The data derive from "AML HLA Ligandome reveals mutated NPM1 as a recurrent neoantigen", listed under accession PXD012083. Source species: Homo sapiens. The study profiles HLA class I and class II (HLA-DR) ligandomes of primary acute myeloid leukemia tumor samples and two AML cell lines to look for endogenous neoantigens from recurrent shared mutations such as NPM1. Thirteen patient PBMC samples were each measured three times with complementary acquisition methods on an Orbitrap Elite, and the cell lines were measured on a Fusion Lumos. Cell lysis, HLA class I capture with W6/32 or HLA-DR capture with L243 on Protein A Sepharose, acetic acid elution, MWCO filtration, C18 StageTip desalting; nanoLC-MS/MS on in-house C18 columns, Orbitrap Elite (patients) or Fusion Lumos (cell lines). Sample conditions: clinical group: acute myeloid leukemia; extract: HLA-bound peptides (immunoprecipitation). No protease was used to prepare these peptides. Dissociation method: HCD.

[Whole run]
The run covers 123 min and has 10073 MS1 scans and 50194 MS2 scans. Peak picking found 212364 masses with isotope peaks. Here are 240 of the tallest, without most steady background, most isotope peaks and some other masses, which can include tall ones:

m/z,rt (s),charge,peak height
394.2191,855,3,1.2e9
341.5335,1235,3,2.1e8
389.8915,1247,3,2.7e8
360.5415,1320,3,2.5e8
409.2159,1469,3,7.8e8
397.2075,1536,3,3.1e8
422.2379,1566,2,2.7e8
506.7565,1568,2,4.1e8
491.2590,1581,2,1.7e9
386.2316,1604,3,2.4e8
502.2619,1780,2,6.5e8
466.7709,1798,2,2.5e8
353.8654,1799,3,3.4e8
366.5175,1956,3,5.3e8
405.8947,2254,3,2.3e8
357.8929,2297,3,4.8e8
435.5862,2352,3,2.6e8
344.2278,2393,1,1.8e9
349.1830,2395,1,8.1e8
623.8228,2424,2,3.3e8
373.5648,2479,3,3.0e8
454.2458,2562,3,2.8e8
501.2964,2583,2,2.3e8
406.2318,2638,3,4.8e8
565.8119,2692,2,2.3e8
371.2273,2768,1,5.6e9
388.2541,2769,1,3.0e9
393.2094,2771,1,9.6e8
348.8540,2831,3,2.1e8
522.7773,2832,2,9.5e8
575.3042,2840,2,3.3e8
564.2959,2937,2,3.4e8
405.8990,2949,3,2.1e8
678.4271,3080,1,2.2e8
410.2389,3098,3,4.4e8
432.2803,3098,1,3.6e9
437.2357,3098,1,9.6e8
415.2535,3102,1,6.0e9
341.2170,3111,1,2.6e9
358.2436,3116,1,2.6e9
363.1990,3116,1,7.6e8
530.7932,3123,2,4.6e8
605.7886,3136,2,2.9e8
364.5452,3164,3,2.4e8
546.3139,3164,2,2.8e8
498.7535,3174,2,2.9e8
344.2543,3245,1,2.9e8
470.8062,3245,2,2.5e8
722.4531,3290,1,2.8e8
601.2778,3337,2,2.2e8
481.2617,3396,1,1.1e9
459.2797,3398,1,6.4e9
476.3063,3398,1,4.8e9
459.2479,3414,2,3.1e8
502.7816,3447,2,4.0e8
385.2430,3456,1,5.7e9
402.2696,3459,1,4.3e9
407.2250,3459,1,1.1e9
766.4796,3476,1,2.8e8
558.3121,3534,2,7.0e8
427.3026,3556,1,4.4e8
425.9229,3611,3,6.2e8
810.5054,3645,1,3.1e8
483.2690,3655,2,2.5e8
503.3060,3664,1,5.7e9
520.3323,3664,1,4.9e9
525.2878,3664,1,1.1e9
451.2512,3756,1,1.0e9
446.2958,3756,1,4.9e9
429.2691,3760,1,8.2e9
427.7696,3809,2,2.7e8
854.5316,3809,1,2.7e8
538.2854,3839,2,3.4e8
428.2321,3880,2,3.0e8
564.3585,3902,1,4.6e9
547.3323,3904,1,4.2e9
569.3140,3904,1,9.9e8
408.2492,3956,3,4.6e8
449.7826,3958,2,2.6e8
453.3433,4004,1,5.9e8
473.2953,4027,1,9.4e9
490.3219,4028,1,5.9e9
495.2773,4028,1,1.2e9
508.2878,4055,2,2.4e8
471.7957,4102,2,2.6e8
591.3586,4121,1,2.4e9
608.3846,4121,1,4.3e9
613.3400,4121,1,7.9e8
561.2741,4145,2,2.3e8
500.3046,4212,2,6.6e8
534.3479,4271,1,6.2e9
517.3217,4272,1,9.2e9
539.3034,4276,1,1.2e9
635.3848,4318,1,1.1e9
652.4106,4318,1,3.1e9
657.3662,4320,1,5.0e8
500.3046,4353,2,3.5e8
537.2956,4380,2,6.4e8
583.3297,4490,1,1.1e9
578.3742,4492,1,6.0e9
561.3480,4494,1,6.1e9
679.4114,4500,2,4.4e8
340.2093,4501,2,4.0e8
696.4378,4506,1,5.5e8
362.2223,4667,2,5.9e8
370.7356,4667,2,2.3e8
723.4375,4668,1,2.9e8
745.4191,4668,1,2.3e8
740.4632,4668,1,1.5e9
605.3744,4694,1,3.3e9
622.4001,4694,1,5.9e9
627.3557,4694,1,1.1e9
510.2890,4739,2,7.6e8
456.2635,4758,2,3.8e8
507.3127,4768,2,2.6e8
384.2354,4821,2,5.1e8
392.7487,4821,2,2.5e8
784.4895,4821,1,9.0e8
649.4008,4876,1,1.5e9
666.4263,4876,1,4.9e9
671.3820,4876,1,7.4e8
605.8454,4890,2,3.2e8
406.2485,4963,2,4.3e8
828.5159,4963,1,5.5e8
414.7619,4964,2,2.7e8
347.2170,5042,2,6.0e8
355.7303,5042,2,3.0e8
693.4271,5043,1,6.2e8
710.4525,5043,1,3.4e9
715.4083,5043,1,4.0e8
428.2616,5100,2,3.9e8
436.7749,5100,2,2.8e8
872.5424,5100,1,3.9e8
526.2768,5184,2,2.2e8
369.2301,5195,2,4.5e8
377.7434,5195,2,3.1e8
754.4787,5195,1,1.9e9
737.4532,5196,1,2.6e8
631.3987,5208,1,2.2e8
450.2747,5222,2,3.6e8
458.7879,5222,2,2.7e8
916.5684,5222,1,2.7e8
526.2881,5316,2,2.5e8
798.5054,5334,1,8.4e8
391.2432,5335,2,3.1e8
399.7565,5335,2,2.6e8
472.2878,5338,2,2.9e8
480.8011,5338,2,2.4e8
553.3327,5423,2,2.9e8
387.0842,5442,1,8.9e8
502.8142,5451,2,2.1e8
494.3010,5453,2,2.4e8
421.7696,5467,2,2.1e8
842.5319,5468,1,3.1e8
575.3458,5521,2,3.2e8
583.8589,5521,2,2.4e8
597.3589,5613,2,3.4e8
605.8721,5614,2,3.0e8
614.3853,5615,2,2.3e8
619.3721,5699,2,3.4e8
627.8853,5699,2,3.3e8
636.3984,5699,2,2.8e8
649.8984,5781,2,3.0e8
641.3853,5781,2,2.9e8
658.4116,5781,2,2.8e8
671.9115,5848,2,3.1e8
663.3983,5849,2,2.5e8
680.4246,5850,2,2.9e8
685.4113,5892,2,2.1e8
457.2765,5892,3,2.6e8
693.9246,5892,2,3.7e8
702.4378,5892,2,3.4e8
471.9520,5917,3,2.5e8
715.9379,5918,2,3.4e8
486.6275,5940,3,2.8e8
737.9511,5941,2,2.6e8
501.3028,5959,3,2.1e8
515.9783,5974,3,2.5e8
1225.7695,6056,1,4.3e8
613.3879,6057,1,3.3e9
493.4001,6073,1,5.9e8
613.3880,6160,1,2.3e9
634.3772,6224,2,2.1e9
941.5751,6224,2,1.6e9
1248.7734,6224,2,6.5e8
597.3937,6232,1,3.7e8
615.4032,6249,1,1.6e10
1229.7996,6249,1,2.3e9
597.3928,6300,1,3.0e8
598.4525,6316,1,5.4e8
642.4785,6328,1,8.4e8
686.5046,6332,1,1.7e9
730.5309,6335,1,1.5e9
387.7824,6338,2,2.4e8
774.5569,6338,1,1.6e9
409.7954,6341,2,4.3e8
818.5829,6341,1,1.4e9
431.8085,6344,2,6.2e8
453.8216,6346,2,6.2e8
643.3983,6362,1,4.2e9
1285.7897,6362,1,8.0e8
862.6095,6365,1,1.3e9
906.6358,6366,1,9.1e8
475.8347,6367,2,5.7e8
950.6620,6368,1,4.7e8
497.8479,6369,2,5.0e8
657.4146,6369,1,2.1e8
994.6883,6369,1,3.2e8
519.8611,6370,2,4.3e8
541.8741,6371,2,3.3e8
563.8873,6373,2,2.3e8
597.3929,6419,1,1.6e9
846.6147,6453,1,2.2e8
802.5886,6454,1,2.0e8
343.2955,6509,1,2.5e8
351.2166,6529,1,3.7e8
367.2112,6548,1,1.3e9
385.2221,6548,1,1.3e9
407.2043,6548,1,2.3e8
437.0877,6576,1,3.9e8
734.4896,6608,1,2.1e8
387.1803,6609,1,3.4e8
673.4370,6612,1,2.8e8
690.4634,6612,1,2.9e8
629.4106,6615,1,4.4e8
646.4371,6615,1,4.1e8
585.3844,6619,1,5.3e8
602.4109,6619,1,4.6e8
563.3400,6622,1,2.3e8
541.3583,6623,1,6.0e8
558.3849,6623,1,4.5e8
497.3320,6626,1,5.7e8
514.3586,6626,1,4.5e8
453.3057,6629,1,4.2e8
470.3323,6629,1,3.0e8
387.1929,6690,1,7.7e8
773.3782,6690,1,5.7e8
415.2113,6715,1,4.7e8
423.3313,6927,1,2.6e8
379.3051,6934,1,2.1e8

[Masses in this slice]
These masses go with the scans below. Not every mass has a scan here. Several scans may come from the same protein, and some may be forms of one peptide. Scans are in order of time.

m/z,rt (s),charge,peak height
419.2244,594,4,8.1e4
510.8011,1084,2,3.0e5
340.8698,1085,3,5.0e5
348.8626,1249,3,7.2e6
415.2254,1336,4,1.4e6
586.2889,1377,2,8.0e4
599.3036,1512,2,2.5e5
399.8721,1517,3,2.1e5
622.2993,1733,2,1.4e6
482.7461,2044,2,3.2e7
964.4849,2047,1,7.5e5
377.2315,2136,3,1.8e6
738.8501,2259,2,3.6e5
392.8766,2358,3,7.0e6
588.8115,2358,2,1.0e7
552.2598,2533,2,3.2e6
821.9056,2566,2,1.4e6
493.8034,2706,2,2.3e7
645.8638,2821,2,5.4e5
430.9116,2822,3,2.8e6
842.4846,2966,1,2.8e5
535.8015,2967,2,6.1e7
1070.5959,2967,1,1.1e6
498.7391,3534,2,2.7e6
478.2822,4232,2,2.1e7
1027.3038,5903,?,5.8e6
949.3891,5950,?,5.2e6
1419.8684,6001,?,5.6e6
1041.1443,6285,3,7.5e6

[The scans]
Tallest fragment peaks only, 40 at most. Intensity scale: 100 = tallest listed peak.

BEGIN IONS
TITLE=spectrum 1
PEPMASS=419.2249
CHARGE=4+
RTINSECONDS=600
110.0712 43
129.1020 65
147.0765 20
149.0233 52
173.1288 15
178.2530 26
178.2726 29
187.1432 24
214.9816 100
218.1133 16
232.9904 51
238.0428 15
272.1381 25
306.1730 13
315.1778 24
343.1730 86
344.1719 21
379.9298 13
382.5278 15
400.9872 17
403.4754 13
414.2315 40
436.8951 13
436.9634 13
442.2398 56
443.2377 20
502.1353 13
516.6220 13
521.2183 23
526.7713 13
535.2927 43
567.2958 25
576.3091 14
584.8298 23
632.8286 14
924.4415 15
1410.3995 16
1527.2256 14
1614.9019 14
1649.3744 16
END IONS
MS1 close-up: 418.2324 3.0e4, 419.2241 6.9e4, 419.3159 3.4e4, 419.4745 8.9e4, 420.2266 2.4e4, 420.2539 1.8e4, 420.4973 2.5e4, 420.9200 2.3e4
Candidate: RDAVVGRPSM(ox)DKKAQ
Probability: 0.90
Peak annotations:
mz,ion
147.08,y1
218.11,y2
272.14,b2
315.18,a3
343.17,b3
442.24,b4
535.29,y10-64^2+
567.30,y10^2+

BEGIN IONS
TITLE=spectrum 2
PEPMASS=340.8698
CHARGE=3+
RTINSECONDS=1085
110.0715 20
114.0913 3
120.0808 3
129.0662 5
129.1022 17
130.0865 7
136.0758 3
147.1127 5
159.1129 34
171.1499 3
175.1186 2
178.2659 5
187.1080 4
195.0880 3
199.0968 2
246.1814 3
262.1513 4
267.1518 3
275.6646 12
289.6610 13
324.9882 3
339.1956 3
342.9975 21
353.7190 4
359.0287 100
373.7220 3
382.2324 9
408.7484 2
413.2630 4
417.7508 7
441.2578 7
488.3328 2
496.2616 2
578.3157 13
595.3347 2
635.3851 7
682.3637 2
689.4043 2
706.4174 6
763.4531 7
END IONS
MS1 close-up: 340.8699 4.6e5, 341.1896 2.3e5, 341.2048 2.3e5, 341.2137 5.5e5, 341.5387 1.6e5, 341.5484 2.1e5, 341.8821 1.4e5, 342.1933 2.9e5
Candidate: SVAGAFRKGK
Probability: 0.95
Peak annotations:
mz,ion
120.08,imm(F)
129.10,y1-18
130.09,y1-17
147.11,y1
159.11,a2
187.11,b2
353.72,y6^2+
373.72,y7-17^2+
382.23,y7^2+
417.75,y8^2+
488.33,y4
689.40,y6-17
763.45,y7

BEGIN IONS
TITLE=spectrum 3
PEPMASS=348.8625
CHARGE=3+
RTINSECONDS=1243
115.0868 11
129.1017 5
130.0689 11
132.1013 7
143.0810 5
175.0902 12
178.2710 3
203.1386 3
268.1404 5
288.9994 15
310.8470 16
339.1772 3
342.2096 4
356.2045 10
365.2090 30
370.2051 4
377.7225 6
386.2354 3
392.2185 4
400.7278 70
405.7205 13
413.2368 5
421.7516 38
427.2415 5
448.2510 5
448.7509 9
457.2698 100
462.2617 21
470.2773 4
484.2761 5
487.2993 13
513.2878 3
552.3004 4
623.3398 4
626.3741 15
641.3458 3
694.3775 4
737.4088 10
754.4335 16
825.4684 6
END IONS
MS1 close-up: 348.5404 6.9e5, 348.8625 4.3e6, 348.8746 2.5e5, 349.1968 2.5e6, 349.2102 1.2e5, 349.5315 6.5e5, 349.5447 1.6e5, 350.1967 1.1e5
Candidate: MAAQRQRAL
Probability: 0.99
Peak annotations:
mz,ion
115.09,internal-AA-28
132.10,y1
143.08,internal-AA
175.09,a2
203.14,y2
342.21,y3-17
356.20,internal-AQR
377.72,y6-17^2+
386.24,y6^2+
413.24,y7-17^2+
421.75,y7^2+
427.24,internal-AAQR
448.75,y8-17^2+
457.27,y8^2+
470.28,y4-17
487.30,y4
626.37,y5-17
754.43,y6-17
825.47,y7-17

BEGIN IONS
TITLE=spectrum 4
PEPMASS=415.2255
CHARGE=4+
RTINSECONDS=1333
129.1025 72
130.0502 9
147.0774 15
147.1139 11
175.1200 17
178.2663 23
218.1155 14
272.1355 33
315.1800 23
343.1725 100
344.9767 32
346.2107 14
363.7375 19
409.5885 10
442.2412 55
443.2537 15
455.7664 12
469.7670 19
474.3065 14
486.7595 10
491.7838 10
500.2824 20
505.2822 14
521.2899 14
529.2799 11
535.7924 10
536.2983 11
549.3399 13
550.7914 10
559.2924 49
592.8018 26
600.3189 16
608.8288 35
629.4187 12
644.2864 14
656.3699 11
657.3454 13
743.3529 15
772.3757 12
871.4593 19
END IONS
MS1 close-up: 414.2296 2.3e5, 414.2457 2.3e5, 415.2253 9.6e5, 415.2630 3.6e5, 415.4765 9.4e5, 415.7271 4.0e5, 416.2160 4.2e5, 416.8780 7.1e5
Relative to scan 1, this peptide measures about 16.00 Da lighter. Shared peaks include that scan's b2, b3, b4, y1 and y2. Shifted by that mass, divided by the ion's charge: scan 1's y10^2+ to 559.29.
Candidate: RDAVVGRPSMDKKAQ
Probability: 0.99
Peak annotations:
mz,ion
130.05,y1-17
147.08,y1
218.12,y2
272.14,b2
315.18,a3
343.17,b3
346.21,y3
442.24,b4
469.77,b9^2+
474.31,y4
550.79,y10-17^2+
559.29,y10^2+
592.80,b11^2+
600.32,y11-17^2+
608.83,y11^2+

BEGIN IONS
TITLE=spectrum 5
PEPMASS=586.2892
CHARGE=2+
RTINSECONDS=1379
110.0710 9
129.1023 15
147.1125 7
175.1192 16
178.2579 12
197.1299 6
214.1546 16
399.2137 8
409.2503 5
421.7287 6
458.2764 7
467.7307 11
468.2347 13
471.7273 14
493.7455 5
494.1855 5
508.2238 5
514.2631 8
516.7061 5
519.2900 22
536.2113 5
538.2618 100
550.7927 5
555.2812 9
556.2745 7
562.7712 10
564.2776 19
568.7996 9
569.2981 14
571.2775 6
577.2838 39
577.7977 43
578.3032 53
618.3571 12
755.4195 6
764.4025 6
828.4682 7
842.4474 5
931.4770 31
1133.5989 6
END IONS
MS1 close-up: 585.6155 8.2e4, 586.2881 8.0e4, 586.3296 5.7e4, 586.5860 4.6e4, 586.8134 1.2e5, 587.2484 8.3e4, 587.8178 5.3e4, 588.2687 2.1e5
Candidate: EAESHVSGISR
Probability: 0.99
Peak annotations:
mz,ion
110.07,imm(H)
175.12,y1
421.73,y8^2+
519.29,y5
536.21,b5-18
577.28,p-18^2+
618.36,y6
755.42,y7
842.45,y8

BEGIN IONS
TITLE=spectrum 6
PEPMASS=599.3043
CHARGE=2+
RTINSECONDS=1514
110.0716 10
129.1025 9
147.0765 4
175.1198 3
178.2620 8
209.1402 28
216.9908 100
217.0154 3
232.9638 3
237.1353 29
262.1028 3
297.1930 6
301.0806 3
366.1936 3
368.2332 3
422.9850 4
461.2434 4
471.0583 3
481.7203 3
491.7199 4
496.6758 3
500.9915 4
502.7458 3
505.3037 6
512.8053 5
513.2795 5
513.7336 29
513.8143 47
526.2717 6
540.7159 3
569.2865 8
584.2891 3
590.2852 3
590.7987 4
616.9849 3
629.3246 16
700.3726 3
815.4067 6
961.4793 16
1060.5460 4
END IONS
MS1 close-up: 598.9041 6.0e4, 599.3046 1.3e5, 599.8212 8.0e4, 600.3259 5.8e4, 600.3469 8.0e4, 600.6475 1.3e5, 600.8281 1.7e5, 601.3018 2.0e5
Candidate: HVFGQPAKADQ
Probability: 0.99
Peak annotations:
mz,ion
110.07,imm(H)
147.08,y1
209.14,a2
237.14,b2
262.10,y2
297.19,internal-PAK
366.19,b3-18
368.23,internal-PAKA
461.24,y4
526.27,b10^2+
569.29,b5
590.80,p-17^2+
629.32,y6
961.48,y9
1060.55,y10

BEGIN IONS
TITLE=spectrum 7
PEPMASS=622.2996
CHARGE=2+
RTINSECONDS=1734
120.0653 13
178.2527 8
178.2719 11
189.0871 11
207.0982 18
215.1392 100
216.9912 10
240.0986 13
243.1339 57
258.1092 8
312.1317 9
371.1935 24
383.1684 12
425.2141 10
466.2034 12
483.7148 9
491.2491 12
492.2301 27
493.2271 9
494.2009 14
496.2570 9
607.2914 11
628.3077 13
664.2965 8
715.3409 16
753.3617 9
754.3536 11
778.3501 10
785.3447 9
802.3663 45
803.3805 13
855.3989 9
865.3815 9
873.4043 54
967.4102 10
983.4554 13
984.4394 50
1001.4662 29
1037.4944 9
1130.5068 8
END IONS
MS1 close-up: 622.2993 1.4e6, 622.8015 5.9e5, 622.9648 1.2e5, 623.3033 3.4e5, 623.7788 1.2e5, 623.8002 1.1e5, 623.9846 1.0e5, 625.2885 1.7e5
Candidate: LEQASSHIGNST
Probability: 0.99
Peak annotations:
mz,ion
120.07,y1
189.09,y2-18
207.10,y2
215.14,a2
240.10,internal-EQ-18
243.13,b2
258.11,internal-EQ
312.13,internal-SSH
371.19,b3
383.17,internal-ASSH
425.21,b8-17^2+
491.25,y5
492.23,y10-18^2+
628.31,y6
715.34,y7
753.36,b7
785.34,y8-17
802.37,y8
855.40,y9-18
873.40,y9
983.46,y10-18
984.44,y10-17
1001.47,y10
1037.49,b10
1130.51,y11

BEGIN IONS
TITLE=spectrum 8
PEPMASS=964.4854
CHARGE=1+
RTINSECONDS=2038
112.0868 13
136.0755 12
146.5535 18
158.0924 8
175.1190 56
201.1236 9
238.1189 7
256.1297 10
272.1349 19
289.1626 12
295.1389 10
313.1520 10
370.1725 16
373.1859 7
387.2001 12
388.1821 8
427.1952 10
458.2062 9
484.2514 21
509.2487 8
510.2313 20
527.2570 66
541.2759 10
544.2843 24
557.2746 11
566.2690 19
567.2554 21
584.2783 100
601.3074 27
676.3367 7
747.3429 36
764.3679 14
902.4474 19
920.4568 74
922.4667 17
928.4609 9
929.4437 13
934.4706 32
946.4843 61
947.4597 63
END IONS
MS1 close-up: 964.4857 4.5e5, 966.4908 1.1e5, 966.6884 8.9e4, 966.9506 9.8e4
Candidate: SLYGPGTNR
Probability: 0.99
Peak annotations:
mz,ion
112.09,imm(R-17)
136.08,imm(Y)
175.12,y1
201.12,b2
238.12,internal-PGT-18
256.13,internal-PGT
289.16,y2
313.15,internal-GPGT
370.17,internal-PGTN
527.26,y5-17
544.28,y5
557.27,b6-18
584.28,y6-17
601.31,y6
676.34,b7
747.34,y7-17
764.37,y7
946.48,p-18
947.46,p-17

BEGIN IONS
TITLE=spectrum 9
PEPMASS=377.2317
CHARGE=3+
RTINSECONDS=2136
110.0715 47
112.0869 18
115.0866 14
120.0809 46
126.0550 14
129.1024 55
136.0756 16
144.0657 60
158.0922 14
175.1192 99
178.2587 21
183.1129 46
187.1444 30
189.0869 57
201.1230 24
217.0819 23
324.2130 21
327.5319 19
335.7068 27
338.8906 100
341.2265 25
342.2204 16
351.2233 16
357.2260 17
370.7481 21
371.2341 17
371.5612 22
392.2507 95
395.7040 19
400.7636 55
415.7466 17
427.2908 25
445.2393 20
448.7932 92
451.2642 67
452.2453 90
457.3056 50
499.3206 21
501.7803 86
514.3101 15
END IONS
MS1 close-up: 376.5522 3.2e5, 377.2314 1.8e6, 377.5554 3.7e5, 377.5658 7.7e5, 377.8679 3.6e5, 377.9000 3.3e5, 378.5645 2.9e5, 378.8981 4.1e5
Candidate: DTILRVTRR
Probability: 0.90
Peak annotations:
mz,ion
112.09,imm(R-17)
158.09,y1-17
175.12,y1
189.09,a2
217.08,b2
335.71,y5-17^2+
338.89,y8^3+
357.23,internal-RVT
371.23,p-18^3+
371.56,p-17^3+
392.25,y6-17^2+
400.76,y6^2+
448.79,y7-17^2+
457.31,y7^2+
499.32,y8-17^2+
514.31,y4-17

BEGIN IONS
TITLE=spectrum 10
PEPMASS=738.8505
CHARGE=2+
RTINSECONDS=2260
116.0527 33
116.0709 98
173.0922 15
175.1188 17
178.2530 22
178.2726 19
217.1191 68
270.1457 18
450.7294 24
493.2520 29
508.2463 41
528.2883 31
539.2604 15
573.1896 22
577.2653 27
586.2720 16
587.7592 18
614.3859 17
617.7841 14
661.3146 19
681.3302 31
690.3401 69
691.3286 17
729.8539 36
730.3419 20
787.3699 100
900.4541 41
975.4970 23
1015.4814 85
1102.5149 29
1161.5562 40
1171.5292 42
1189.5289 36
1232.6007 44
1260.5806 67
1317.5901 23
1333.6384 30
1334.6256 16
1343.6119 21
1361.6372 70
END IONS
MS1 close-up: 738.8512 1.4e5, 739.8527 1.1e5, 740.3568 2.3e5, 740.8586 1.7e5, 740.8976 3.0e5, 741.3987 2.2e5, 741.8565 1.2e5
Candidate: RVGSQGSDLDSSATP
Probability: 0.99
Peak annotations:
mz,ion
116.07,y1
173.09,internal-AT
217.12,y2
270.15,y3-18
450.73,b9^2+
508.25,b10^2+
528.29,b5
586.27,b12-18^2+
681.33,b14^2+
690.34,y7
729.85,p-18^2+
730.34,p-17^2+
787.37,b8
900.45,b9
1015.48,b10
1102.51,b11
1161.56,a12
1171.53,b12-18
1189.53,b12
1260.58,b13
1333.64,a14
1343.61,b14-18
1361.64,b14

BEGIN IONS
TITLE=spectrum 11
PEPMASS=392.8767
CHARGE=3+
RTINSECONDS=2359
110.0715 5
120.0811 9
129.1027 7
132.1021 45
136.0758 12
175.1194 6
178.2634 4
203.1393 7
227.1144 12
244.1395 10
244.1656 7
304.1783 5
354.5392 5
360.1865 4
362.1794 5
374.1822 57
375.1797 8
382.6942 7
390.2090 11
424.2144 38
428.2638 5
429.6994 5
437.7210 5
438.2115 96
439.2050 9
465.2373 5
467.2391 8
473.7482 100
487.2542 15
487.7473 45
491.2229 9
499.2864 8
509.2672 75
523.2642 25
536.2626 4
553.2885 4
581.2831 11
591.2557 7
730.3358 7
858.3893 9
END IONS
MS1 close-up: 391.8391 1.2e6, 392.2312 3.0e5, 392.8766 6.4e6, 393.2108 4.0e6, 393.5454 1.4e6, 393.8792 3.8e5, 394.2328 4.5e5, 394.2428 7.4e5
Candidate: SRMSERQVAL
Probability: 0.99
Peak annotations:
mz,ion
132.10,y1
203.14,y2
227.11,b2-17
244.14,b2
374.18,b6^2+
375.18,b3
429.70,b7-17^2+
438.21,b7^2+
487.75,b8^2+
523.26,b9^2+
591.26,b5
730.34,b6-17
858.39,b7-17

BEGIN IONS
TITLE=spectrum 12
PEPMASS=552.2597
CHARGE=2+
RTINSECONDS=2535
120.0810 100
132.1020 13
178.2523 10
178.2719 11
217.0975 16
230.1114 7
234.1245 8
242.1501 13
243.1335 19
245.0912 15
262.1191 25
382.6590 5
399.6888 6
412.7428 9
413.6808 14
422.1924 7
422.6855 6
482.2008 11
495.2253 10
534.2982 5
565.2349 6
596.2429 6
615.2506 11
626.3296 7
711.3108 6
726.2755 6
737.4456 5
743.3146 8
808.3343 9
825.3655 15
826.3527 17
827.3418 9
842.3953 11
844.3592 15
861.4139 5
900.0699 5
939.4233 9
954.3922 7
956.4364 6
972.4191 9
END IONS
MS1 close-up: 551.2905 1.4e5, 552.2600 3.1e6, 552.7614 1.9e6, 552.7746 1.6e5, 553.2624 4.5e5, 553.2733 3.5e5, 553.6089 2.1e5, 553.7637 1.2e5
Candidate: FNTDHQTQL
Probability: 0.99
Peak annotations:
mz,ion
120.08,imm(F)
132.10,y1
234.12,a2
242.15,y2-18
243.13,y2-17
245.09,b2-17
262.12,b2
413.68,b7-18^2+
422.69,b7^2+
482.20,internal-TDHQ
615.25,b5
626.33,y5
726.28,b6-17
743.31,b6
825.37,y7-17
826.35,b7-18
827.34,b7-17
842.40,y7
844.36,b7
939.42,y8-17
954.39,b8-18
956.44,y8
972.42,b8

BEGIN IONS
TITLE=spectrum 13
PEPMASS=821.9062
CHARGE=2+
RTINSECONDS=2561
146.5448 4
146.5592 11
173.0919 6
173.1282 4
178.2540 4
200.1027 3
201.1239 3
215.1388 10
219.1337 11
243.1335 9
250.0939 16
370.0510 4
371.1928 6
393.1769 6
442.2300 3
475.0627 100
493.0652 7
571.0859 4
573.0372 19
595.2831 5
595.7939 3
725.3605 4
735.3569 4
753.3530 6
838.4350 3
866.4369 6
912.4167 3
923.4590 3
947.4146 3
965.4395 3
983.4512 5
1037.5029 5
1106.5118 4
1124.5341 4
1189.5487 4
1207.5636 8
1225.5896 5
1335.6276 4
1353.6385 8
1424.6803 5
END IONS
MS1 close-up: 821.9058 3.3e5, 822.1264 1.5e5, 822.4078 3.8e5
Compared with scan 7, this peptide measures about 399.21 Da heavier. Shared peaks include that scan's b2, b3, b7 and b10.
Candidate: LEQASSHIGNSTQATV
Probability: 0.99
Peak annotations:
mz,ion
201.12,y2-18
215.14,a2
219.13,y2
243.13,b2
371.19,b3
442.23,b4
725.36,a7
753.35,b7
866.44,b8
923.46,b9
1037.50,b10
1124.53,b11
1207.56,b12-18
1225.59,b12
1335.63,b13-18
1353.64,b13
1424.68,b14

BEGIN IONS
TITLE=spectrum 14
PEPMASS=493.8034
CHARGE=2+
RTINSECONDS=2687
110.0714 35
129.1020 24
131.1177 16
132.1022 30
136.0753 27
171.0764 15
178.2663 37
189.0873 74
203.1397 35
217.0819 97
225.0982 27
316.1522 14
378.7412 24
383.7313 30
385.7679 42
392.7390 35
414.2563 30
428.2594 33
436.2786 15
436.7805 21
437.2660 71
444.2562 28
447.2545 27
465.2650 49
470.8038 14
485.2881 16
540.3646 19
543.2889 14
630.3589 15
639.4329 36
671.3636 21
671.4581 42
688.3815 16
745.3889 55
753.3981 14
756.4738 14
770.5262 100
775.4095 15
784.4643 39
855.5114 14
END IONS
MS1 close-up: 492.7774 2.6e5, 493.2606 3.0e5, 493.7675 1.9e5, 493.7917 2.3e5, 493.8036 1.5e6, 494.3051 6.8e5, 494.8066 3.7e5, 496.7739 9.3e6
Candidate: SEVARKLAL
Probability: 0.98
Peak annotations:
mz,ion
132.10,y1
189.09,a2
203.14,y2
217.08,b2
316.15,b3
383.73,b7-18^2+
385.77,y7^2+
392.74,b7^2+
428.26,b8^2+
485.29,p-17^2+
543.29,b5
671.46,y6
756.47,a7
770.53,y7
784.46,b7
855.51,b8

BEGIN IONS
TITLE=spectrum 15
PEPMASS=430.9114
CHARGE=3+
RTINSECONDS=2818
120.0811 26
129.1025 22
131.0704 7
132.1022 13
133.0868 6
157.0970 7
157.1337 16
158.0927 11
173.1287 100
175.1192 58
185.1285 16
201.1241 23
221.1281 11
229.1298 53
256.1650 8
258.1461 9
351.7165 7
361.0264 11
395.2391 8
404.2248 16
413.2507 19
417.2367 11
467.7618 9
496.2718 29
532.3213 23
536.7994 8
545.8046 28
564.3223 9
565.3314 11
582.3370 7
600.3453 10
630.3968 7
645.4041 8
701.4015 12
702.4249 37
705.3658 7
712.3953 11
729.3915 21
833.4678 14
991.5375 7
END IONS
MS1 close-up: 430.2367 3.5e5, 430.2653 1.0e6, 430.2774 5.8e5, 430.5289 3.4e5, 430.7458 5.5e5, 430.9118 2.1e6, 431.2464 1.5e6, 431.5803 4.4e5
Candidate: TVVGTMGLKATGR
Probability: 0.99
Peak annotations:
mz,ion
129.10,internal-VG-28
157.10,internal-VG
158.09,y1-17
173.13,a2
175.12,y1
201.12,b2
256.17,internal-VVG
258.15,internal-VGT
351.72,y7^2+
404.22,y4
417.24,y8^2+
467.76,y9^2+
496.27,y10^2+
532.32,y5
536.80,y11-18^2+
545.80,y11^2+
645.40,y6
702.42,y7
833.47,y8
991.54,y10

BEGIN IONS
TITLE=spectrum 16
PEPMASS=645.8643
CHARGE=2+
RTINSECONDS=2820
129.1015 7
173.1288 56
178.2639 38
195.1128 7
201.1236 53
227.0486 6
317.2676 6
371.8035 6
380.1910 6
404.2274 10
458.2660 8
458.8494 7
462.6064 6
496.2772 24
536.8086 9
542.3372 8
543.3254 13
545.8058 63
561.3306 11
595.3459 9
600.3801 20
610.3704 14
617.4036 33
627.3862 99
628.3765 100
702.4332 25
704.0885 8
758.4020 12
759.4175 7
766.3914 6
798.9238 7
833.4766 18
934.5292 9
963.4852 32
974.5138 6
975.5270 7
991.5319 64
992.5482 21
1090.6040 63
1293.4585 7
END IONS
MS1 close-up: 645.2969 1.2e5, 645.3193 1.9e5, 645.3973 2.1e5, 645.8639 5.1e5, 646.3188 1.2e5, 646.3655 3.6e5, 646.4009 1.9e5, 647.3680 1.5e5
Same neutral mass as scan 15, in a different charge state and at about the same time. Recurring here: scan 15's b2, y4, y7, y8, y10, y10^2+ and y11^2+.
Candidate: TVVGTMGLKATGR
Probability: 0.99
Peak annotations:
mz,ion
173.13,a2
201.12,b2
404.23,y4
458.27,b5
496.28,y10^2+
536.81,y11-18^2+
545.81,y11^2+
595.35,y12^2+
627.39,y6-18
628.38,y6-17
702.43,y7
759.42,b8
833.48,y8
934.53,y9
974.51,y10-17
991.53,y10
1090.60,y11

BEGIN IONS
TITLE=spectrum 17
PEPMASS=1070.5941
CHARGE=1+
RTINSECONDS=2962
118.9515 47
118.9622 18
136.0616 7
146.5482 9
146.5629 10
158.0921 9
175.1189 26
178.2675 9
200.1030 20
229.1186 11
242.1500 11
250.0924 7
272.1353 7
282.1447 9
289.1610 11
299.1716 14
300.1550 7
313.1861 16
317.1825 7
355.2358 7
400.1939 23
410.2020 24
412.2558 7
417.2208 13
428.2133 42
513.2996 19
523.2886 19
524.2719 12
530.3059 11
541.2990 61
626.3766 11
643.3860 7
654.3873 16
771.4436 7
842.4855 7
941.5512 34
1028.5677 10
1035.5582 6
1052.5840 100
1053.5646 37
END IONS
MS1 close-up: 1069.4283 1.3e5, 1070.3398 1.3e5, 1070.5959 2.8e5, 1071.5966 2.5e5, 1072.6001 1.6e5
Candidate: EVAQLIQGGR
Probability: 0.99
Peak annotations:
mz,ion
175.12,y1
200.10,internal-AQ
229.12,b2
242.15,internal-QL
289.16,y3
299.17,internal-VAQ
300.16,b3
313.19,internal-AQL
355.24,internal-QLI
412.26,internal-VAQL
417.22,y4
428.21,b4
513.30,a5
523.29,b5-18
524.27,b5-17
530.31,y5
541.30,b5
643.39,y6
654.39,b6
771.44,y7
842.49,y8
941.55,y9
1052.58,p-18
1053.56,p-17

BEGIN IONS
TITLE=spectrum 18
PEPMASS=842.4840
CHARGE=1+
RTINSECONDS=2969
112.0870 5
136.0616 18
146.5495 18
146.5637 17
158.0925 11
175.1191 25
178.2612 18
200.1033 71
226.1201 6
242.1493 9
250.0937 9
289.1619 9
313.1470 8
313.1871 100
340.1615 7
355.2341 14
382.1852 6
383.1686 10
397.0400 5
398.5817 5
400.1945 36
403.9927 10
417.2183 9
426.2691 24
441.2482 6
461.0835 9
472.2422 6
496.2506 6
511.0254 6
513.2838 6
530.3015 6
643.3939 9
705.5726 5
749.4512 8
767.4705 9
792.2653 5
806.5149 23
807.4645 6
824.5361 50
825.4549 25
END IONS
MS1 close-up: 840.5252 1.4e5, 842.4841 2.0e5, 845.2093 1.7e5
Against scan 17, this peptide measures about 228.11 Da lighter. Shared peaks include that scan's y1, y3, y4, y5 and y6. Shifted by that mass: scan 17's b4 to 200.10 (b2 here), b5 to 313.19 (b3 here), b6 to 426.27 (b4 here).
Candidate: AQLIQGGR
Probability: 0.95
Peak annotations:
mz,ion
112.09,imm(R-17)
175.12,y1
200.10,b2
242.15,internal-QL
289.16,y3
313.19,b3
355.23,internal-QLI
400.19,y4-17
417.22,y4
426.27,b4
513.28,y5-17
530.30,y5
643.39,y6
825.45,p-17

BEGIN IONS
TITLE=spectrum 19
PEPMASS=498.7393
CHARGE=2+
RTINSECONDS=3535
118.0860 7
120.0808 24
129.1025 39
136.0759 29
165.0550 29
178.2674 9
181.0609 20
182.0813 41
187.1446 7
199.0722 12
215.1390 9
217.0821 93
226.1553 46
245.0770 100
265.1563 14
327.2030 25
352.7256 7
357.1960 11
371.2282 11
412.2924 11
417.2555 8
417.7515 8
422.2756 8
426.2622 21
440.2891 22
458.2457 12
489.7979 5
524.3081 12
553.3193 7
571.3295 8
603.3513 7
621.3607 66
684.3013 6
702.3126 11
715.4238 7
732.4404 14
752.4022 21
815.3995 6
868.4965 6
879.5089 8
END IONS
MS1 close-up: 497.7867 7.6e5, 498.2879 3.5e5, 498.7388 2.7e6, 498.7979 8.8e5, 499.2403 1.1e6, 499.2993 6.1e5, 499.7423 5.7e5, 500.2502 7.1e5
Candidate: DEMPKTLY
Probability: 0.99
Peak annotations:
mz,ion
136.08,imm(Y)
182.08,y1
187.14,internal-TL-28
215.14,internal-TL
217.08,a2
226.16,internal-PK
245.08,b2
327.20,internal-PKT
357.20,internal-MPK
440.29,internal-PKTL
458.25,internal-MPKT
524.31,y4
603.35,y5-18
621.36,y5
684.30,b6-18
702.31,b6
752.40,y6
815.40,b7

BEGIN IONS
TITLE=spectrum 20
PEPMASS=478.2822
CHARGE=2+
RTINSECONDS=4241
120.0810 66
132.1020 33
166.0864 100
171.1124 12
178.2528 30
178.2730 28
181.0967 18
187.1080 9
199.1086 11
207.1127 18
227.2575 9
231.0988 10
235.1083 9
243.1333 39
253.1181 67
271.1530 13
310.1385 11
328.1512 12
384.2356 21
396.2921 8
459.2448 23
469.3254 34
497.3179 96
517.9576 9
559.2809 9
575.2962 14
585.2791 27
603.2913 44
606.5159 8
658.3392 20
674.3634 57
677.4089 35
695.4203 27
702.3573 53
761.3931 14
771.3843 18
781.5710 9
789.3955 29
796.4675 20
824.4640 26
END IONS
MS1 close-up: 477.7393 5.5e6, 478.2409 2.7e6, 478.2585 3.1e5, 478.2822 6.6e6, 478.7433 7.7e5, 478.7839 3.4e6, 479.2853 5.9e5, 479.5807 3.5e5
Candidate: NRLIPTEL
Probability: 0.98
Peak annotations:
mz,ion
132.10,y1
243.13,y2-18
271.15,b2
310.14,internal-PTE-18
328.15,internal-PTE
384.24,b3
459.24,y4
469.33,a4
497.32,b4
677.41,b6-18
695.42,b6
796.47,a7
824.46,b7

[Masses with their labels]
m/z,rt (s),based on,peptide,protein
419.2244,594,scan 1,RDAVVGRPSM(ox)DKKAQ,ATL3
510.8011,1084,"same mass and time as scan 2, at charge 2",SVAGAFRKGK,ATL3 (or a close relative)
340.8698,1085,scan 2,SVAGAFRKGK,ATL3 (or a close relative)
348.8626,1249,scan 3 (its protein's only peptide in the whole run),MAAQRQRAL,PUF60 (rests on one peptide)
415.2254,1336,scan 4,RDAVVGRPSMDKKAQ,ATL3
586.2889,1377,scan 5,EAESHVSGISR,DNTTIP2
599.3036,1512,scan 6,HVFGQPAKADQ,CORO1A
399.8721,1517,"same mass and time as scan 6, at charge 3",HVFGQPAKADQ,CORO1A
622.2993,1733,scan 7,LEQASSHIGNST,ATL3
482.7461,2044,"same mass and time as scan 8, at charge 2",SLYGPGTNR,NOL7
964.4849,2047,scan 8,SLYGPGTNR,NOL7
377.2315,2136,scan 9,DTILRVTRR,DNTTIP2
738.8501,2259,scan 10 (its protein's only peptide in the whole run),RVGSQGSDLDSSATP,EEA1 (rests on one peptide)
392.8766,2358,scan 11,SRMSERQVAL,CORO1A
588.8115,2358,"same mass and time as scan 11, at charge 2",SRMSERQVAL,CORO1A
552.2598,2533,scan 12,FNTDHQTQL,RAD51
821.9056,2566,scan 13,LEQASSHIGNSTQATV,ATL3
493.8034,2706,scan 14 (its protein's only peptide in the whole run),SEVARKLAL,UBP1 (rests on one peptide)
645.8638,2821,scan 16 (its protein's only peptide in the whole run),TVVGTMGLKATGR,SIRT6 (rests on one peptide)
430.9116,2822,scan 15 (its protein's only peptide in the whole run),TVVGTMGLKATGR,SIRT6 (rests on one peptide)
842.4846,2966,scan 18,AQLIQGGR,MPC1
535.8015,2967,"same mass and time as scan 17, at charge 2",EVAQLIQGGR,MPC1
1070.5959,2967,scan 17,EVAQLIQGGR,MPC1
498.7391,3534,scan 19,DEMPKTLY,TIA1
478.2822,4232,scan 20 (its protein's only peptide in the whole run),NRLIPTEL,IMP4 (rests on one peptide)
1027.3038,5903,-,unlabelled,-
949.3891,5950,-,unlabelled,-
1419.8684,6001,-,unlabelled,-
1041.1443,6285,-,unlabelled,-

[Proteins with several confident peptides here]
- Scans 1, 2, 4, 7 and 13: 4 peptides of Atlastin-3 (ATL3, Q6DD88). These scans cover residues 64-73 and 511-541 of its 541 residues. 1 of the peptides could also come from a close relative.
- Scans 5 and 9: 2 peptides of Deoxynucleotidyltransferase terminal-interacting protein 2 (DNTTIP2, Q5QJE6). These scans cover residues 101-109 and 142-152 of its 756 residues.
- Scans 6 and 11: 2 peptides of Coronin-1A (CORO1A, P31146). These scans cover residues 13-23 and 240-249 of its 461 residues.
- Scans 17 and 18: 2 peptides of Mitochondrial pyruvate carrier 1 (MPC1, Q9Y5U8). These scans cover residues 88-97 of its 109 residues.